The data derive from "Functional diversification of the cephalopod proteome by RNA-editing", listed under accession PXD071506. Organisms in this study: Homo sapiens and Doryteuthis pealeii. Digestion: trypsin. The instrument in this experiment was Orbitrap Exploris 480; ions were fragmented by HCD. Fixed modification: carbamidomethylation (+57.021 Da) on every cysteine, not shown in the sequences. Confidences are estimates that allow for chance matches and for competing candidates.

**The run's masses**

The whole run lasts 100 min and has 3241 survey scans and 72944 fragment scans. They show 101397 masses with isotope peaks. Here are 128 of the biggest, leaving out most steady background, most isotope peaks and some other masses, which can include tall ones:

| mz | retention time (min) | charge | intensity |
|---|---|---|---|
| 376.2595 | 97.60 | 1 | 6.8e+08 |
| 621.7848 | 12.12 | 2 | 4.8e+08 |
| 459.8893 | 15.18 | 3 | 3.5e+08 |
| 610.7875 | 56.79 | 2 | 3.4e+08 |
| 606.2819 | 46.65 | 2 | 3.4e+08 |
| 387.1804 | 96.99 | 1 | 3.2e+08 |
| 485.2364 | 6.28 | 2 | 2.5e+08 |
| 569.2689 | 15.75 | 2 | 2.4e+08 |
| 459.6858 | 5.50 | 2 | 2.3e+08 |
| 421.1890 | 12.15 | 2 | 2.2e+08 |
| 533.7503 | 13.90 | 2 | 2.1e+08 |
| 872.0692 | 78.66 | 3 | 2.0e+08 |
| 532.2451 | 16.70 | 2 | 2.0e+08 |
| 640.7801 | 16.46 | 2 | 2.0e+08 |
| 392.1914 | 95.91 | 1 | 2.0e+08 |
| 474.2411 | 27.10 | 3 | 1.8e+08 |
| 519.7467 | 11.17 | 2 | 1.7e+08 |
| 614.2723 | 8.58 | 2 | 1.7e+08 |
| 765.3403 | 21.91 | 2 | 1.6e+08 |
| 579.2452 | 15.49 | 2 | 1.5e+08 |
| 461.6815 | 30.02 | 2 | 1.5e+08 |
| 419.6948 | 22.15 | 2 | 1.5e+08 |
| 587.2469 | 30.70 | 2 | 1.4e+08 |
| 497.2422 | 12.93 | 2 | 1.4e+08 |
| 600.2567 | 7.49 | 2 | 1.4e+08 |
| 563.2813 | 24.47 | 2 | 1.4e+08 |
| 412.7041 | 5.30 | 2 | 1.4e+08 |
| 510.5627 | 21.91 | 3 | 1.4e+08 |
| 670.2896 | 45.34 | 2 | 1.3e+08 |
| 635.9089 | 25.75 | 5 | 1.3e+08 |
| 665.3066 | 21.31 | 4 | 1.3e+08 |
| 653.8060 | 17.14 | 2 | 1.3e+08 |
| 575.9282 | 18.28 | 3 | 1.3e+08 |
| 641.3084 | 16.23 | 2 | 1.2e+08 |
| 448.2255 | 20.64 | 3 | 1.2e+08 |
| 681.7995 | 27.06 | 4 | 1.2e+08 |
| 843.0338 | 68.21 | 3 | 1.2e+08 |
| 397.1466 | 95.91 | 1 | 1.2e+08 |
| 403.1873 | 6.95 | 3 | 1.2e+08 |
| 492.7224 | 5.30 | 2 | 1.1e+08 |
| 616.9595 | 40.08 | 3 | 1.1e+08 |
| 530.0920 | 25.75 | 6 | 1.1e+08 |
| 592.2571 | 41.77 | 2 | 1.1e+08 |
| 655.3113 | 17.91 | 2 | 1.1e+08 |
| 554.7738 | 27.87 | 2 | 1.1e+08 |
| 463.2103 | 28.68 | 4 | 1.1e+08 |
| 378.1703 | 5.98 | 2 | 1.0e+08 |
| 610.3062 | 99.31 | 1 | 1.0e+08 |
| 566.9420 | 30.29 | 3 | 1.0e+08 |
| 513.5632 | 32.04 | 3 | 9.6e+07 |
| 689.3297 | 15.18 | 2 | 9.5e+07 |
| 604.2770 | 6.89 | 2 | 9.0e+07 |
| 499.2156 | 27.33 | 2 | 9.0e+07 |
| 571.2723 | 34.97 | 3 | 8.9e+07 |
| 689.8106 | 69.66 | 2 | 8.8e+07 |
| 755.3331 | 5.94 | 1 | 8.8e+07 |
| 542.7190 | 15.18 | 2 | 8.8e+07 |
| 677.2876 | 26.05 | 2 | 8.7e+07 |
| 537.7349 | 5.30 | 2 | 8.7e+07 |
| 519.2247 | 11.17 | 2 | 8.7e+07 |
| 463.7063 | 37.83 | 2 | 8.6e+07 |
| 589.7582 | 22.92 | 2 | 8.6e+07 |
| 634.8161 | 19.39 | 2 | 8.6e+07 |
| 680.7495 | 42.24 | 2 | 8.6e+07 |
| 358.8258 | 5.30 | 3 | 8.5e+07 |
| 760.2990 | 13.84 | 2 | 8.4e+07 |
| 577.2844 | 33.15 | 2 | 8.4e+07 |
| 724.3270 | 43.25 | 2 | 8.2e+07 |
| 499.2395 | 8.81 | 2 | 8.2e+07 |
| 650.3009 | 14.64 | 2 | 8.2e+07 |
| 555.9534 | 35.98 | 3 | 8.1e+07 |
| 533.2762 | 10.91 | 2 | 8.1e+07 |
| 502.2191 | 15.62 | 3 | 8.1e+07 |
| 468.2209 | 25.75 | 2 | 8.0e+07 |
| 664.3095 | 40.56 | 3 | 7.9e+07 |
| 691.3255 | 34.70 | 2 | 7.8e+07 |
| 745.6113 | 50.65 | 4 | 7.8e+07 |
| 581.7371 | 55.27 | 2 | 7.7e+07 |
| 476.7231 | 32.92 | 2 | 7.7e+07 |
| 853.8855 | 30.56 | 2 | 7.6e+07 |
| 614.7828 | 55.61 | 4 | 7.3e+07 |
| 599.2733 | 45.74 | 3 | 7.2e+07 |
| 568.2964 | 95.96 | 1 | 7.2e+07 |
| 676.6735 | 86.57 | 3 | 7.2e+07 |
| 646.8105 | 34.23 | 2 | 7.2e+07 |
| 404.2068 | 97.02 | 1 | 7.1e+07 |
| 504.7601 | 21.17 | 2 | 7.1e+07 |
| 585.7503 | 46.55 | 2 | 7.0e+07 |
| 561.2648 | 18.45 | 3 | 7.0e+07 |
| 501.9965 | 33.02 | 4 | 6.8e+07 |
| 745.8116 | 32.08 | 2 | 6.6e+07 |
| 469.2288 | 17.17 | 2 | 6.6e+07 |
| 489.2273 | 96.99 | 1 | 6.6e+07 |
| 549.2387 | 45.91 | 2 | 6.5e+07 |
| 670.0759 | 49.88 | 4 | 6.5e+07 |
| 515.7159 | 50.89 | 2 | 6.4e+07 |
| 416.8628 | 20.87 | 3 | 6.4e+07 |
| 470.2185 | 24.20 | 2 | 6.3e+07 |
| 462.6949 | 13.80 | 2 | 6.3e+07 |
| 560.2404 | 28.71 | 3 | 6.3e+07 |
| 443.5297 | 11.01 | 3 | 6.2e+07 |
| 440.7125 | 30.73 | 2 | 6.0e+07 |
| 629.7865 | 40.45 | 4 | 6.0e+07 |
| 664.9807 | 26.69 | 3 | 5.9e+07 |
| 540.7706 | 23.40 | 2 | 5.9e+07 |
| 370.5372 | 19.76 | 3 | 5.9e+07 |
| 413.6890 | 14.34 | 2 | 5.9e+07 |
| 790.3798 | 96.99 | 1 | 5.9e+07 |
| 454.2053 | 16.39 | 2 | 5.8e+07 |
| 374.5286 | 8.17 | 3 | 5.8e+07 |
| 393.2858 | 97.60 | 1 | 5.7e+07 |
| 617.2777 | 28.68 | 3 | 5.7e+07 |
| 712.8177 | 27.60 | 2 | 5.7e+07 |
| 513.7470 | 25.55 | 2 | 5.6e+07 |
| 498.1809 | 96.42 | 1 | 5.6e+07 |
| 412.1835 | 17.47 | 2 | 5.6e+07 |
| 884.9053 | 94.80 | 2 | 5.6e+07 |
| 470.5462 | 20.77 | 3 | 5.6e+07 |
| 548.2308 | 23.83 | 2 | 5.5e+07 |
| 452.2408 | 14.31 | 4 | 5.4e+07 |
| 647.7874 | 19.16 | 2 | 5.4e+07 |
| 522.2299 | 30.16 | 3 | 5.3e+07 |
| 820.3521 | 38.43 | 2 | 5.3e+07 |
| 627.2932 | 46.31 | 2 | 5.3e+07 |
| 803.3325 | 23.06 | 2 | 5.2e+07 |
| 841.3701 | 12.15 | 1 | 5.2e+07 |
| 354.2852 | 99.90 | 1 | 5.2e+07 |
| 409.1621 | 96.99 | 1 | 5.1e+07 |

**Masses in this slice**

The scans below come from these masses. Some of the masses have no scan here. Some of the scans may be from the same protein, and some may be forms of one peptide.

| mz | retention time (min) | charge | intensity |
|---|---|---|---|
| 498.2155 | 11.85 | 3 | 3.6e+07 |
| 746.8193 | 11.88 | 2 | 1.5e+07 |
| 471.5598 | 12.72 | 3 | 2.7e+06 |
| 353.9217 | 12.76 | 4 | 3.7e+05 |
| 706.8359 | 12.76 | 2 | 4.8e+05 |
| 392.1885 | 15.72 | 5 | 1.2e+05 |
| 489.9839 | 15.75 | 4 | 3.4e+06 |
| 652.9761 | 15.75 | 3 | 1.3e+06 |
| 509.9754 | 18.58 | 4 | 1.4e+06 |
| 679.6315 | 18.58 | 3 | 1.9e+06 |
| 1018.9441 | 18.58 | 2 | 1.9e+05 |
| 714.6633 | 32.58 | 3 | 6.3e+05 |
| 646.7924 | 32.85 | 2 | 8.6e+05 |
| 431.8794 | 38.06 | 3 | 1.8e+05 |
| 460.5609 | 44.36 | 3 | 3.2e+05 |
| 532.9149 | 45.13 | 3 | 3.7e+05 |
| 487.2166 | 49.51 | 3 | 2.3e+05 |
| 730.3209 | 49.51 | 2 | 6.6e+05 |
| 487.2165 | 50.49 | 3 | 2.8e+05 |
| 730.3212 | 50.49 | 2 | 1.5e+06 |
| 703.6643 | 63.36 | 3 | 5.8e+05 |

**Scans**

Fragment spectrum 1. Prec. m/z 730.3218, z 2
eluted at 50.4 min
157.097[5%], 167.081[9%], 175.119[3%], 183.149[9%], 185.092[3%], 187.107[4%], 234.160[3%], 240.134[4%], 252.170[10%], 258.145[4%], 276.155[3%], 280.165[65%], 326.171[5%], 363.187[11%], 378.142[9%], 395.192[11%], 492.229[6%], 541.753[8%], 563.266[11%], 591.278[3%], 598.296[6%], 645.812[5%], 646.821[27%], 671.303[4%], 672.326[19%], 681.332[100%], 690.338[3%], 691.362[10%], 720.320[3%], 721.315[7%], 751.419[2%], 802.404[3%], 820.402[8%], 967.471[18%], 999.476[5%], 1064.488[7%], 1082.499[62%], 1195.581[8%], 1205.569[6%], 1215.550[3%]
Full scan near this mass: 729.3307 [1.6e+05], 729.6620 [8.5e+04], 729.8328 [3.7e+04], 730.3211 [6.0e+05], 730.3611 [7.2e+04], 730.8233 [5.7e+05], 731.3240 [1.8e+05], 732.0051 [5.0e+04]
Assignments: {"276.155": "y2", "363.187": "y3", "492.229": "y4", "563.266": "y5", "691.362": "y6", "820.402": "y7", "967.471": "y8", "1082.499": "y9", "541.753": "y9++", "1195.581": "y10", "598.296": "y10++", "646.821": "y11++", "378.142": "b3", "258.145": "y2-H2O", "1064.488": "y9-H2O", "167.081": "b2-H3PO4", "280.165": "b3-H3PO4", "395.192": "b4-H3PO4", "671.303": "b6-H3PO4", "999.476": "b9-H3PO4", "1215.550": "b11-H3PO4", "681.332": "parent-H3PO4++", "721.315": "parent-H2O++", "326.171": "internal PID"}
Top hit: S[+79.9663]PIDFEKAESEK (confident)

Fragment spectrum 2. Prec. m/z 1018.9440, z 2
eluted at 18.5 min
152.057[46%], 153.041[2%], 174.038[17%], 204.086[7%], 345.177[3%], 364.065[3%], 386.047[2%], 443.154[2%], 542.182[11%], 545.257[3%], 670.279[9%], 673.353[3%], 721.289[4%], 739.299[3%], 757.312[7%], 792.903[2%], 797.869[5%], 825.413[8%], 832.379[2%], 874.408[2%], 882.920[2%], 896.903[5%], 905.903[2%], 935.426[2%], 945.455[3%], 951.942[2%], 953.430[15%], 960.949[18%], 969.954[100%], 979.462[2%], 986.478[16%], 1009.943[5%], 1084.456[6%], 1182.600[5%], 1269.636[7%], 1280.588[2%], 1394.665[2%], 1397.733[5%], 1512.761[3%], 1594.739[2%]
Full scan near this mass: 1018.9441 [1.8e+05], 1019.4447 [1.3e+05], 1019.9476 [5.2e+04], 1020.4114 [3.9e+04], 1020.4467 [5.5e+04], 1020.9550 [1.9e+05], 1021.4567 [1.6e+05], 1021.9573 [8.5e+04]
Assignments: {"443.154": "y3", "1084.456": "y9", "1280.588": "y11", "874.408": "y15++", "542.182": "b5", "670.279": "b6", "757.312": "b7", "953.430": "b9", "1394.665": "b13", "1594.739": "b15", "797.869": "b15++", "345.177": "y3-H3PO4", "545.257": "y5-H3PO4", "673.353": "y6-H3PO4", "986.478": "y9-H3PO4", "1182.600": "y11-H3PO4", "1269.636": "y12-H3PO4", "1397.733": "y13-H3PO4", "1512.761": "y14-H3PO4", "825.413": "y15-H3PO4++", "882.920": "y16-H3PO4++", "739.299": "b7-H2O", "935.426": "b9-H2O", "832.379": "b16-H3PO4++", "896.903": "b17-H3PO4++", "969.954": "parent-H3PO4++", "1009.943": "parent-H2O++"}
Top hit: SSDHDKSPVPSEKAES[+79.9663]EK (confident)

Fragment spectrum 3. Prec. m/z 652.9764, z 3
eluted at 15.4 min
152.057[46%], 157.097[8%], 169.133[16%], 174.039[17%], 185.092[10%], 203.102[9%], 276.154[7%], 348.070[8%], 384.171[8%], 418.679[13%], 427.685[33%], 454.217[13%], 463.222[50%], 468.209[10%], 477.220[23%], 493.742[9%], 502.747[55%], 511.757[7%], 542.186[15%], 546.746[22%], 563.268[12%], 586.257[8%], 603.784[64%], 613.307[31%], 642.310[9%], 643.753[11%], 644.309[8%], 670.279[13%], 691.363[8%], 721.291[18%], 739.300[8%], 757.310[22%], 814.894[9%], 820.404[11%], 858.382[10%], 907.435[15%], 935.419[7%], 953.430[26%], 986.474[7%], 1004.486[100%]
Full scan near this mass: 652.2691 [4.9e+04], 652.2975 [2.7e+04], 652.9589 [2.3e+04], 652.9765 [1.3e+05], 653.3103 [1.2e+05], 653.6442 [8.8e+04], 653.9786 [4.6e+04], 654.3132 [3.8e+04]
Relative to scan 2, this peptide measures about 79.97 Da lighter. The peaks in common include scan 2's b5, b6, b7 and b9. Shifted by that mass: scan 2's y9 to 1004.486.
Assignments: {"276.154": "y2", "563.268": "y5", "691.363": "y6", "820.404": "y7", "907.435": "y8", "454.217": "y8++", "1004.486": "y9", "502.747": "y9++", "542.186": "b5", "670.279": "b6", "757.310": "b7", "427.685": "b8++", "953.430": "b9", "477.220": "b9++", "986.474": "y9-H2O", "493.742": "y9-H2O++", "739.300": "b7-H2O", "418.679": "b8-H2O++", "935.419": "b9-H2O", "468.209": "b9-H2O++", "157.097": "internal SP-CO", "185.092": "internal SP", "642.310": "internal PSEKAE"}
Top hit: SSDHDKSPVPSEKAESEK (confident)

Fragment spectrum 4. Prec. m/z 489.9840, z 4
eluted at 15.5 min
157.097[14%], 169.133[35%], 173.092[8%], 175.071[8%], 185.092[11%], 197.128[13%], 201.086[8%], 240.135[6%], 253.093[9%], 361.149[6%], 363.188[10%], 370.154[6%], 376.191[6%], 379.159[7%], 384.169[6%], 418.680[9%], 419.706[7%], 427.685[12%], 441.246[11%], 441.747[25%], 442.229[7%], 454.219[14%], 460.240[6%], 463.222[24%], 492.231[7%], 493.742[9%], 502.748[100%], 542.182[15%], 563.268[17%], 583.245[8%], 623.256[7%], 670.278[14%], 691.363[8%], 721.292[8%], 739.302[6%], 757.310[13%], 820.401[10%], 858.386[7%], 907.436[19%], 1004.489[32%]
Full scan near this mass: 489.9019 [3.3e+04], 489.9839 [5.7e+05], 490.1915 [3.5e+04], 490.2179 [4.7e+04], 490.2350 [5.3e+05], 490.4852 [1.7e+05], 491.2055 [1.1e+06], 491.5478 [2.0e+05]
The same neutral mass as scan 3, at another charge and at about the same time. Shared peaks include scan 3's b8++, y5, y6, y7, y8, y8++, y9 and y9++.
Assignments: {"363.188": "y3", "492.231": "y4", "563.268": "y5", "691.363": "y6", "820.401": "y7", "907.436": "y8", "454.219": "y8++", "1004.489": "y9", "502.748": "y9++", "175.071": "b2", "542.182": "b5", "670.278": "b6", "757.310": "b7", "379.159": "b7++", "427.685": "b8++", "173.092": "y3-H2O++", "493.742": "y9-H2O++", "739.302": "b7-H2O", "370.154": "b7-H2O++", "418.680": "b8-H2O++", "157.097": "internal SP-CO", "169.133": "internal PV-CO", "185.092": "internal SP", "197.128": "internal PV", "201.086": "internal AE", "253.093": "internal DH", "442.229": "internal PSEK"}
Top hit: SSDHDKSPVPSEKAESEK (confident)

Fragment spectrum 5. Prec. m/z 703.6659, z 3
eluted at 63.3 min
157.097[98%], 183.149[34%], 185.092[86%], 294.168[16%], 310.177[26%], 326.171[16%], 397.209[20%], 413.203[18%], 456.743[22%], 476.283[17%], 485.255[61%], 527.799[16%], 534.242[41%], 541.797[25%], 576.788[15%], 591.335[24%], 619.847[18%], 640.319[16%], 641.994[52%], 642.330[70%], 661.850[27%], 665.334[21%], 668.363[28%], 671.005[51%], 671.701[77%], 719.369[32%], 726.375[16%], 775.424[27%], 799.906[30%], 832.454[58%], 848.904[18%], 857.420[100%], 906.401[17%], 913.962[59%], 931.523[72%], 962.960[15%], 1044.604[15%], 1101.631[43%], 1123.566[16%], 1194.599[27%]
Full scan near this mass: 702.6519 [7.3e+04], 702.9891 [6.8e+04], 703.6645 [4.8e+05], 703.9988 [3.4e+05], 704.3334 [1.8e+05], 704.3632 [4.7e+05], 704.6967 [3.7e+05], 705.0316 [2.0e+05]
Assignments: {"310.177": "y2", "397.209": "y3", "668.363": "y6", "848.904": "y14++", "906.401": "y15++", "962.960": "y16++", "185.092": "b2", "413.203": "b4", "326.171": "y6-NH3++", "1123.566": "y10-H3PO4", "1194.599": "y11-H3PO4", "661.850": "y12-H3PO4++", "726.375": "y13-H3PO4++", "799.906": "y14-H3PO4++", "857.420": "y15-H3PO4++", "913.962": "y16-H3PO4++", "157.097": "a2", "671.005": "parent-H3PO4+++"}
Top hit: SPIDFEKAES[+79.9663]EKSALSYK (probable)

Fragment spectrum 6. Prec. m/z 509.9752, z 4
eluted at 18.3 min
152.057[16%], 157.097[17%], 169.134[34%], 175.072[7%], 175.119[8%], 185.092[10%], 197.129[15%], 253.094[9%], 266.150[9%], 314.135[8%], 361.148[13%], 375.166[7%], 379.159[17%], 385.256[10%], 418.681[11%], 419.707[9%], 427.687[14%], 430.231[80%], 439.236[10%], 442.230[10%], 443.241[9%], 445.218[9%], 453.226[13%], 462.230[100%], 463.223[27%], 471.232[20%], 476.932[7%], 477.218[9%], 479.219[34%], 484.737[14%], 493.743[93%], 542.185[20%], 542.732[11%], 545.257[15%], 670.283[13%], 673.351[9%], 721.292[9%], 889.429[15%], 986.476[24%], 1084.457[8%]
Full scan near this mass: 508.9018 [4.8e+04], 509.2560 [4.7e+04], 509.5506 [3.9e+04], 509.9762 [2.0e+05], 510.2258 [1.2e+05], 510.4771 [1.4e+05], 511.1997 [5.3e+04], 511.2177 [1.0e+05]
Same neutral mass as scan 2, at another charge and at about the same time. Recurring here: that scan's b5, b6 and y9.
Assignments: {"1084.457": "y9", "542.732": "y9++", "175.072": "b2", "542.185": "b5", "670.283": "b6", "379.159": "b7++", "427.687": "b8++", "477.218": "b9++", "545.257": "y5-H3PO4", "673.351": "y6-H3PO4", "889.429": "y8-H3PO4", "445.218": "y8-H3PO4++", "986.476": "y9-H3PO4", "493.743": "y9-H3PO4++", "418.681": "b8-H2O++", "314.135": "internal PSE", "442.230": "internal PSEK"}
Top hit: SSDHDKSPVPSEKAES[+79.9663]EK (confident)

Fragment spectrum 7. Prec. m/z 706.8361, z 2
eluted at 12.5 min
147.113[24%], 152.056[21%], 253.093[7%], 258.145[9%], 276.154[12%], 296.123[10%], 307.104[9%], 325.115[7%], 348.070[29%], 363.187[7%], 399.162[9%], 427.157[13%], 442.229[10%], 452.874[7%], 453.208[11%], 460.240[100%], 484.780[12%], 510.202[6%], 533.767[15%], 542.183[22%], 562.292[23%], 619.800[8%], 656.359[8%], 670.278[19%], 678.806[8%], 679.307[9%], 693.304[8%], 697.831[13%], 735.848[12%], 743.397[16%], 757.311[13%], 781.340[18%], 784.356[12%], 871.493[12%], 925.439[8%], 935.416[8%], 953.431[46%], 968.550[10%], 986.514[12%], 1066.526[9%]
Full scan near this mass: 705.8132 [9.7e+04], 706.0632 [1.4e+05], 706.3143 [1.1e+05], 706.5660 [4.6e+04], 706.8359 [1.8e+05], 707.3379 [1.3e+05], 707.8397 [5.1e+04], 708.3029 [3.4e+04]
Relative to scan 4, the neutral mass is about 544.25 Da lighter. The peaks in common include scan 4's b5, b6, b7 and y3. Moved by the same mass: scan 4's y6 to 147.113 (y1 here), y7 to 276.154 (y2 here), y9 to 460.240 (y4 here).
Assignments: {"147.113": "y1", "276.154": "y2", "363.187": "y3", "460.240": "y4", "656.359": "y6", "743.397": "y7", "871.493": "y8", "986.514": "y9", "562.292": "y10++", "619.800": "y11++", "427.157": "b4", "542.183": "b5", "670.278": "b6", "757.311": "b7", "953.431": "b9", "258.145": "y2-H2O", "442.229": "y4-H2O", "935.416": "b9-H2O", "399.162": "a4", "925.439": "a9", "697.831": "parent-H2O++", "253.093": "internal DH"}
Top hit: SSDHDKSPVPSEK (confident)

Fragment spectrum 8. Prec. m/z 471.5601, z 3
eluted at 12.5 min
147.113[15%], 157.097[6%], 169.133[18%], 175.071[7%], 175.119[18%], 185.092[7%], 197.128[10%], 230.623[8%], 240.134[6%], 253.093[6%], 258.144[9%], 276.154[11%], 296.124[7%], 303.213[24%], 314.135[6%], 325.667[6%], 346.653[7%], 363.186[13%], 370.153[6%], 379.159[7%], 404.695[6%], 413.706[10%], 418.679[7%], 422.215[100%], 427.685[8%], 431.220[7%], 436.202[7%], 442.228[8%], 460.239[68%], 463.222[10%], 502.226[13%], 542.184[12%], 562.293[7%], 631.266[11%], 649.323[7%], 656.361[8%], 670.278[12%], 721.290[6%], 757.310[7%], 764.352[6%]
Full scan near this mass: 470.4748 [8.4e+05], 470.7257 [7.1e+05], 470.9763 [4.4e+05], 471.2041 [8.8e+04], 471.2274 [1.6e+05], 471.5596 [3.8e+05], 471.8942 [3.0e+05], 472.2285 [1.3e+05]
Same neutral mass as scan 7, at another charge and at about the same time. Recurring here: that scan's b6, b7, y1, y2, y3, y4, y6 and y10++.
Assignments: {"147.113": "y1", "276.154": "y2", "363.186": "y3", "460.239": "y4", "230.623": "y4++", "656.361": "y6", "562.293": "y10++", "175.071": "b2", "542.184": "b5", "670.278": "b6", "757.310": "b7", "379.159": "b7++", "427.685": "b8++", "258.144": "y2-H2O", "442.228": "y4-H2O", "370.153": "b7-H2O++", "418.679": "b8-H2O++", "157.097": "internal SP-CO", "169.133": "internal PV-CO", "185.092": "internal SP", "197.128": "internal PV", "253.093": "internal DH", "296.124": "internal PSE-H2O", "314.135": "internal PSE"}
Top hit: SSDHDKSPVPSEK (confident)

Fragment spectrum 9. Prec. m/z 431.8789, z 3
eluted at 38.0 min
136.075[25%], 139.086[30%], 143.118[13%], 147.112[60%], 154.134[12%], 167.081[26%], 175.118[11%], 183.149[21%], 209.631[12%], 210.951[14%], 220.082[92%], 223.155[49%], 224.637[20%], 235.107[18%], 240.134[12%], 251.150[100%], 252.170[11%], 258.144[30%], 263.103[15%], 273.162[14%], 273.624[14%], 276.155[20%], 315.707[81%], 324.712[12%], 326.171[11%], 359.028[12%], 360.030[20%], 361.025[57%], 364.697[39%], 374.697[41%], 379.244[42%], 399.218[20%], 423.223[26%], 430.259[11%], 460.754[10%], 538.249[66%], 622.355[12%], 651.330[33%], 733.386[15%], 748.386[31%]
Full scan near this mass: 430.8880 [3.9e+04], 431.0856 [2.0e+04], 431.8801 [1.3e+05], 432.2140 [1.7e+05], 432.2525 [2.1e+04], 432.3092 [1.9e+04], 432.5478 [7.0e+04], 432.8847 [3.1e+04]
Assignments: {"147.112": "y1", "276.155": "y2", "423.223": "y3", "538.249": "y4", "651.330": "y5", "326.171": "y5++", "748.386": "y6", "374.697": "y6++", "251.150": "b2", "379.244": "b3", "273.624": "b4++", "258.144": "y2-H2O", "224.637": "b4-H3PO4++", "273.162": "b5-H3PO4++", "460.754": "b8-H3PO4++", "223.155": "a2", "399.218": "parent-H3PO4+++", "235.107": "internal DF-CO", "263.103": "internal DF"}
Top hit: HIKS[+79.9663]PIDFEK (confident)

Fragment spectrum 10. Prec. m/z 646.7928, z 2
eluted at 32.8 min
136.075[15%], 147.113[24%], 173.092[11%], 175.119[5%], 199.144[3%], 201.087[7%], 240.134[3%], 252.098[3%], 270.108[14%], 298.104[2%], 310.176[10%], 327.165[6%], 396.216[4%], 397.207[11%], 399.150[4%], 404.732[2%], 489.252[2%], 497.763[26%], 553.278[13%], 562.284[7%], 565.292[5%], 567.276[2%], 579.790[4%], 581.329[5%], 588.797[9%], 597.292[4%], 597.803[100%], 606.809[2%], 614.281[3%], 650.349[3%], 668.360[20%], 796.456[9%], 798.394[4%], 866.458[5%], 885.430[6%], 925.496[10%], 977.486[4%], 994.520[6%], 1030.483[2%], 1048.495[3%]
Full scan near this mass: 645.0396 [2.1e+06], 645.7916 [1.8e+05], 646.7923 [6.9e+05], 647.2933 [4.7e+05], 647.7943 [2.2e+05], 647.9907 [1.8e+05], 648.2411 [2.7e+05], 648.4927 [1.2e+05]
Compared with scan 5, the neutral mass is about 816.40 Da lighter. The peaks in common include scan 5's y2, y3 and y6.
Assignments: {"147.113": "y1", "310.176": "y2", "397.207": "y3", "581.329": "y5", "668.360": "y6", "796.456": "y7", "925.496": "y8", "201.087": "b2", "650.349": "y6-H2O", "994.520": "y9-H3PO4", "497.763": "y9-H3PO4++", "562.284": "y10-H3PO4++", "270.108": "b3-H3PO4", "399.150": "b4-H3PO4", "614.281": "b6-H3PO4", "798.394": "b8-H3PO4", "885.430": "b9-H3PO4", "1048.495": "b10-H3PO4", "173.092": "a2", "597.803": "parent-H3PO4++", "136.075": "Imm-Y"}
Top hit: AES[+79.9663]EKSALSYK (confident)

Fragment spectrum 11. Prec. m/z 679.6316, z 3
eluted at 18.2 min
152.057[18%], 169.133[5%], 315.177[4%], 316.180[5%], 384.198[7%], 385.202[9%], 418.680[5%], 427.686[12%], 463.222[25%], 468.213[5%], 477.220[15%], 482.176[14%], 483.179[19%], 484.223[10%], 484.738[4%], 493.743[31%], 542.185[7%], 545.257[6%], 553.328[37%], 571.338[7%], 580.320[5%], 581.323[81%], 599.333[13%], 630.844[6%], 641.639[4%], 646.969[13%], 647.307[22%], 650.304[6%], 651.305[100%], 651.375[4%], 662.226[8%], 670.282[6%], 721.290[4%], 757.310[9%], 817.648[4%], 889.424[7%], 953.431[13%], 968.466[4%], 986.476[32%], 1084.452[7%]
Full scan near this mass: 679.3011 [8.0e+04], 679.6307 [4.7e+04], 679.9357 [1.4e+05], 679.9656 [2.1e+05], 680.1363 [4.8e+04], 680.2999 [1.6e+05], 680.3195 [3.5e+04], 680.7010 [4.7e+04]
Same neutral mass as scan 2, at another charge and at about the same time. Shared peaks include that scan's b5, b6, b7, b9 and y9.
Assignments: {"1084.452": "y9", "542.185": "b5", "670.282": "b6", "757.310": "b7", "427.686": "b8++", "953.431": "b9", "477.220": "b9++", "545.257": "y5-H3PO4", "889.424": "y8-H3PO4", "986.476": "y9-H3PO4", "493.743": "y9-H3PO4++", "418.680": "b8-H2O++", "468.213": "b9-H2O++", "646.969": "parent-H3PO4+++", "647.307": "parent-H3PO4+++ iso1"}
Top hit: SSDHDKSPVPSEKAES[+79.9663]EK (probable)

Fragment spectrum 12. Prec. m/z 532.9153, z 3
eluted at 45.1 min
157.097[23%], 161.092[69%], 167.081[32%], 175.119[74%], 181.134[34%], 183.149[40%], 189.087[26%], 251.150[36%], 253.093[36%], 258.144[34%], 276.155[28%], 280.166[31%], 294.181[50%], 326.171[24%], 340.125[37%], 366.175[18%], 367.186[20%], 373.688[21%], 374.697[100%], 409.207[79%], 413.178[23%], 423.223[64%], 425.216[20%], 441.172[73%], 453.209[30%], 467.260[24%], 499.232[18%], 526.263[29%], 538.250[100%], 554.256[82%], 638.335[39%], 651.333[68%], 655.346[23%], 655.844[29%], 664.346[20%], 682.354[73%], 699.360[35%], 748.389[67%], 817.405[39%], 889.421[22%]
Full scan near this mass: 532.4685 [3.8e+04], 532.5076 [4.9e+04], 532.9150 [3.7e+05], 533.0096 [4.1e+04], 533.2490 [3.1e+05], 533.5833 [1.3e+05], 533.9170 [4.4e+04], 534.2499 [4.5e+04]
Relative to scan 9, this peptide measures about 303.11 Da heavier. Shared peaks include scan 9's y2, y3, y4, y5, y5++, y6 and y6++. Moved by the same mass: scan 9's b2 to 554.256 (b5 here), b3 to 682.354 (b6 here).
Assignments: {"276.155": "y2", "423.223": "y3", "538.250": "y4", "651.333": "y5", "326.171": "y5++", "748.389": "y6", "374.697": "y6++", "499.232": "y12+++", "189.087": "b2", "441.172": "b4", "554.256": "b5", "682.354": "b6", "258.144": "y2-H2O", "817.405": "y7-H3PO4", "409.207": "y7-H3PO4++", "655.844": "y11-H3PO4++", "699.360": "y12-H3PO4++", "664.346": "b6-H2O", "161.092": "a2", "413.178": "a4", "526.263": "a5", "251.150": "internal HI", "253.093": "internal DH", "340.125": "internal SDH", "366.175": "internal DHI", "453.209": "internal SDHI"}
Top hit: TSDHIKS[+79.9663]PIDFEK (confident)

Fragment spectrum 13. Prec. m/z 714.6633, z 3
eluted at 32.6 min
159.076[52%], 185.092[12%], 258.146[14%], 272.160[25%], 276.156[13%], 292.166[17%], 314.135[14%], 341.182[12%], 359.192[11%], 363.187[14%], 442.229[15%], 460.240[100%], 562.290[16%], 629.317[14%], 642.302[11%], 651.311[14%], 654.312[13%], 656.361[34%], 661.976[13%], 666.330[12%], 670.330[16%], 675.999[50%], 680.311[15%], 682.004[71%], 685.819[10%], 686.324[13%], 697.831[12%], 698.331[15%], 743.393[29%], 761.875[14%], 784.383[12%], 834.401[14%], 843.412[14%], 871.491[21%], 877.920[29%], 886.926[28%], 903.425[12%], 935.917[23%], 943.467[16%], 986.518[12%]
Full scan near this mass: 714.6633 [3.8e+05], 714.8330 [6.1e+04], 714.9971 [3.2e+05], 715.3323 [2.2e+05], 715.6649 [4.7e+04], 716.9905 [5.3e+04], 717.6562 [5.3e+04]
Compared with scan 8, the neutral mass is about 729.31 Da heavier. Shared peaks include scan 8's y2, y3, y4, y6 and y10++.
Assignments: {"276.156": "y2", "363.187": "y3", "460.240": "y4", "656.361": "y6", "743.393": "y7", "871.491": "y8", "986.518": "y9", "562.290": "y10++", "935.917": "y16++", "661.976": "y17+++", "159.076": "b2", "272.160": "b3", "359.192": "b4", "258.146": "y2-H2O", "442.229": "y4-H2O", "654.312": "y12-H3PO4++", "697.831": "y13-H3PO4++", "761.875": "y14-H3PO4++", "843.412": "y15-H3PO4++", "886.926": "y16-H3PO4++", "943.467": "y17-H3PO4++", "341.182": "b4-H2O", "651.311": "b12-H3PO4++", "682.004": "parent-H3PO4+++", "185.092": "internal SP", "292.166": "internal YK", "314.135": "internal PSE", "698.331": "y13-H3PO4++ iso1"}
Top hit: SALSYKSS[+79.9663]DHDKSPVPSEK (likely) / SALSYKS[+79.9663]SDHDKSPVPSEK (unlikely)

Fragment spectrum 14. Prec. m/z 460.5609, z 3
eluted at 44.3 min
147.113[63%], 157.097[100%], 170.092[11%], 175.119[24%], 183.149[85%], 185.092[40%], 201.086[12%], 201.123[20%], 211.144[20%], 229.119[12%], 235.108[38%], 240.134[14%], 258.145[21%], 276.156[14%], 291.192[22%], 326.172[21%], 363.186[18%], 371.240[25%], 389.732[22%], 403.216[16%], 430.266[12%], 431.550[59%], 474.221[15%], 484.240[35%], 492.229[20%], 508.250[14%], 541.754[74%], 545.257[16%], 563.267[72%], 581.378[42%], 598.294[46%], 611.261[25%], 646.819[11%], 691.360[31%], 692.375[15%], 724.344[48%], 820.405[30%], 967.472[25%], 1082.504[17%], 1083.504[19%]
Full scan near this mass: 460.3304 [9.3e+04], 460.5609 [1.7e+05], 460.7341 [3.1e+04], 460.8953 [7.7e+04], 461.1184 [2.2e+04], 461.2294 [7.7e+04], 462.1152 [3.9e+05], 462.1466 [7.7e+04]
Against scan 1, this peptide measures about 79.97 Da lighter. Shared peaks include that scan's y5, y6, y7, y8, y9, y9++, y10++ and y11++.
Assignments: {"147.113": "y1", "276.156": "y2", "363.186": "y3", "492.229": "y4", "563.267": "y5", "691.360": "y6", "820.405": "y7", "967.472": "y8", "484.240": "y8++", "1082.504": "y9", "541.754": "y9++", "598.294": "y10++", "646.819": "y11++", "431.550": "y11+++", "185.092": "b2", "258.145": "y2-H2O", "474.221": "y4-H2O", "545.257": "y5-H2O", "157.097": "a2", "183.149": "internal PI-CO", "201.086": "internal AE", "201.123": "internal ID-CO", "211.144": "internal PI", "229.119": "internal ID", "326.172": "internal PID", "1083.504": "y9 iso1"}
Top hit: SPIDFEKAESEK (confident)

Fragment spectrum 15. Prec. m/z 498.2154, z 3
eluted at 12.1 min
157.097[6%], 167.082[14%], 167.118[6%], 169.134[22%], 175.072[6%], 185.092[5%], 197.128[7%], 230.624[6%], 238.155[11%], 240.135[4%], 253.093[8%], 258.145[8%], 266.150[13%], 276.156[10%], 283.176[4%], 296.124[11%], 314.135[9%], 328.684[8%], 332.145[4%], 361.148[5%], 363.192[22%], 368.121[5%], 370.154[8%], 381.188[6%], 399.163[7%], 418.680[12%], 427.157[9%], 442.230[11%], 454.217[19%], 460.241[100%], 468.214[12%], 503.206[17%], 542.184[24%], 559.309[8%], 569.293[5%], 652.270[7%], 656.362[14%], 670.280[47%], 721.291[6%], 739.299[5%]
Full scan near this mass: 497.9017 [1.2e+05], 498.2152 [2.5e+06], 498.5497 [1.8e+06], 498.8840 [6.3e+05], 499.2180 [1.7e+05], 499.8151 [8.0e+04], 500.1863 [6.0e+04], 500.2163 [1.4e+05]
Compared with scan 8, this peptide measures about 79.97 Da heavier. The peaks in common include that scan's b2, b5, b6, y2, y4, y4++ and y6.
Assignments: {"276.156": "y2", "460.241": "y4", "230.624": "y4++", "559.309": "y5", "656.362": "y6", "328.684": "y6++", "175.072": "b2", "427.157": "b4", "542.184": "b5", "670.280": "b6", "258.145": "y2-H2O", "442.230": "y4-H2O", "652.270": "b6-H2O", "739.299": "b7-H3PO4", "370.154": "b7-H3PO4++", "418.680": "b8-H3PO4++", "468.214": "b9-H3PO4++", "399.163": "a4", "157.097": "internal PS-CO", "167.082": "internal PS-H2O", "169.134": "internal PV-CO", "185.092": "internal PS", "197.128": "internal PV", "253.093": "internal DH", "296.124": "internal PSE-H2O", "314.135": "internal PSE", "368.121": "internal DHD", "381.188": "internal HDK"}
Top hit: SSDHDKS[+79.9663]PVPSEK (confident)

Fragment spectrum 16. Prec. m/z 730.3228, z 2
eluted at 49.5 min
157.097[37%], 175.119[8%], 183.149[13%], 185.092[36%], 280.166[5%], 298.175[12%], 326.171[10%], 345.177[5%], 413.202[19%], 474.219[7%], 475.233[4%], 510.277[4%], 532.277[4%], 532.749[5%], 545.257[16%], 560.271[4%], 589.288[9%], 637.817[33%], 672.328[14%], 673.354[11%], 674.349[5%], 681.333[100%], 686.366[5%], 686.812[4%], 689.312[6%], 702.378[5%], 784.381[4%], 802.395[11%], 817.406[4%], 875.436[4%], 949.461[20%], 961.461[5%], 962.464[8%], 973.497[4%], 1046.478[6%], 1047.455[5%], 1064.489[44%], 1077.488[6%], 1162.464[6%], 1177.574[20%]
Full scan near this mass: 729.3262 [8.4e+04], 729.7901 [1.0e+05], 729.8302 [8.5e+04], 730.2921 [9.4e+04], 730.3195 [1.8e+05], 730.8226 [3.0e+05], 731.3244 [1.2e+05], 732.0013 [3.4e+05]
Assignments: {"1162.464": "y9", "185.092": "b2", "298.175": "b3", "413.202": "b4", "560.271": "b5", "689.312": "b6", "817.406": "b7", "345.177": "y3-H3PO4", "474.219": "y4-H3PO4", "545.257": "y5-H3PO4", "673.354": "y6-H3PO4", "802.395": "y7-H3PO4", "949.461": "y8-H3PO4", "475.233": "y8-H3PO4++", "1064.489": "y9-H3PO4", "532.749": "y9-H3PO4++", "1177.574": "y10-H3PO4", "589.288": "y10-H3PO4++", "637.817": "y11-H3PO4++", "280.166": "b3-H2O", "157.097": "a2", "532.277": "a5", "681.333": "parent-H3PO4++", "326.171": "internal PID"}
Top hit: SPIDFEKAES[+79.9663]EK (confident)

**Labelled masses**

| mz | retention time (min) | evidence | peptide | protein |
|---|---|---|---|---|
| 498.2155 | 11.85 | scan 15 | SSDHDKS[+79.9663]PVPSEK | NF220 |
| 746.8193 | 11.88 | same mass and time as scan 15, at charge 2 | SSDHDKS[+79.9663]PVPSEK | NF220 |
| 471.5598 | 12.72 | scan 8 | SSDHDKSPVPSEK | NF220 |
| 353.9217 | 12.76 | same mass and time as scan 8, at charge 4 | SSDHDKSPVPSEK | NF220 |
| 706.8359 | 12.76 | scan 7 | SSDHDKSPVPSEK | NF220 |
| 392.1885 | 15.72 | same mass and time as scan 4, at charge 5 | SSDHDKSPVPSEKAESEK | NF220 |
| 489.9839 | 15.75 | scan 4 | SSDHDKSPVPSEKAESEK | NF220 |
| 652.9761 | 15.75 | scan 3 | SSDHDKSPVPSEKAESEK | NF220 |
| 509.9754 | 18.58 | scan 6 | SSDHDKSPVPSEKAES[+79.9663]EK | NF220 |
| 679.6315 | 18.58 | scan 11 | SSDHDKSPVPSEKAES[+79.9663]EK | NF220 |
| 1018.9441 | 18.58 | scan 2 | SSDHDKSPVPSEKAES[+79.9663]EK | NF220 |
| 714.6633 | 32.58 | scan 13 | SALSYKSS[+79.9663]DHDKSPVPSEK (site uncertain) | NF220 |
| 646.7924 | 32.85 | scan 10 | AES[+79.9663]EKSALSYK | NF220 |
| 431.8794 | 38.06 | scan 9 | HIKS[+79.9663]PIDFEK | NF220 |
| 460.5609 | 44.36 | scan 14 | SPIDFEKAESEK | NF220 |
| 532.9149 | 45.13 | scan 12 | TSDHIKS[+79.9663]PIDFEK | NF220 |
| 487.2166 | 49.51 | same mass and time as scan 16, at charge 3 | SPIDFEKAES[+79.9663]EK | NF220 |
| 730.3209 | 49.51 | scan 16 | SPIDFEKAES[+79.9663]EK | NF220 |
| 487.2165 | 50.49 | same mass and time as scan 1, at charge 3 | S[+79.9663]PIDFEKAESEK | NF220 |
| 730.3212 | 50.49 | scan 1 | S[+79.9663]PIDFEKAESEK | NF220 |
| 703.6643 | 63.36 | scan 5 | SPIDFEKAES[+79.9663]EKSALSYK | NF220 |

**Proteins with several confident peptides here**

- Scans 1, 2, 3, 4, 5, 6, 7, 8, 9, 10, 11, 12, 13, 14, 15 and 16: 8 peptides of Neurofilament protein (NF220, Q25388, Doryteuthis pealeii). These scans cover residues 891-932 of its 1200 residues.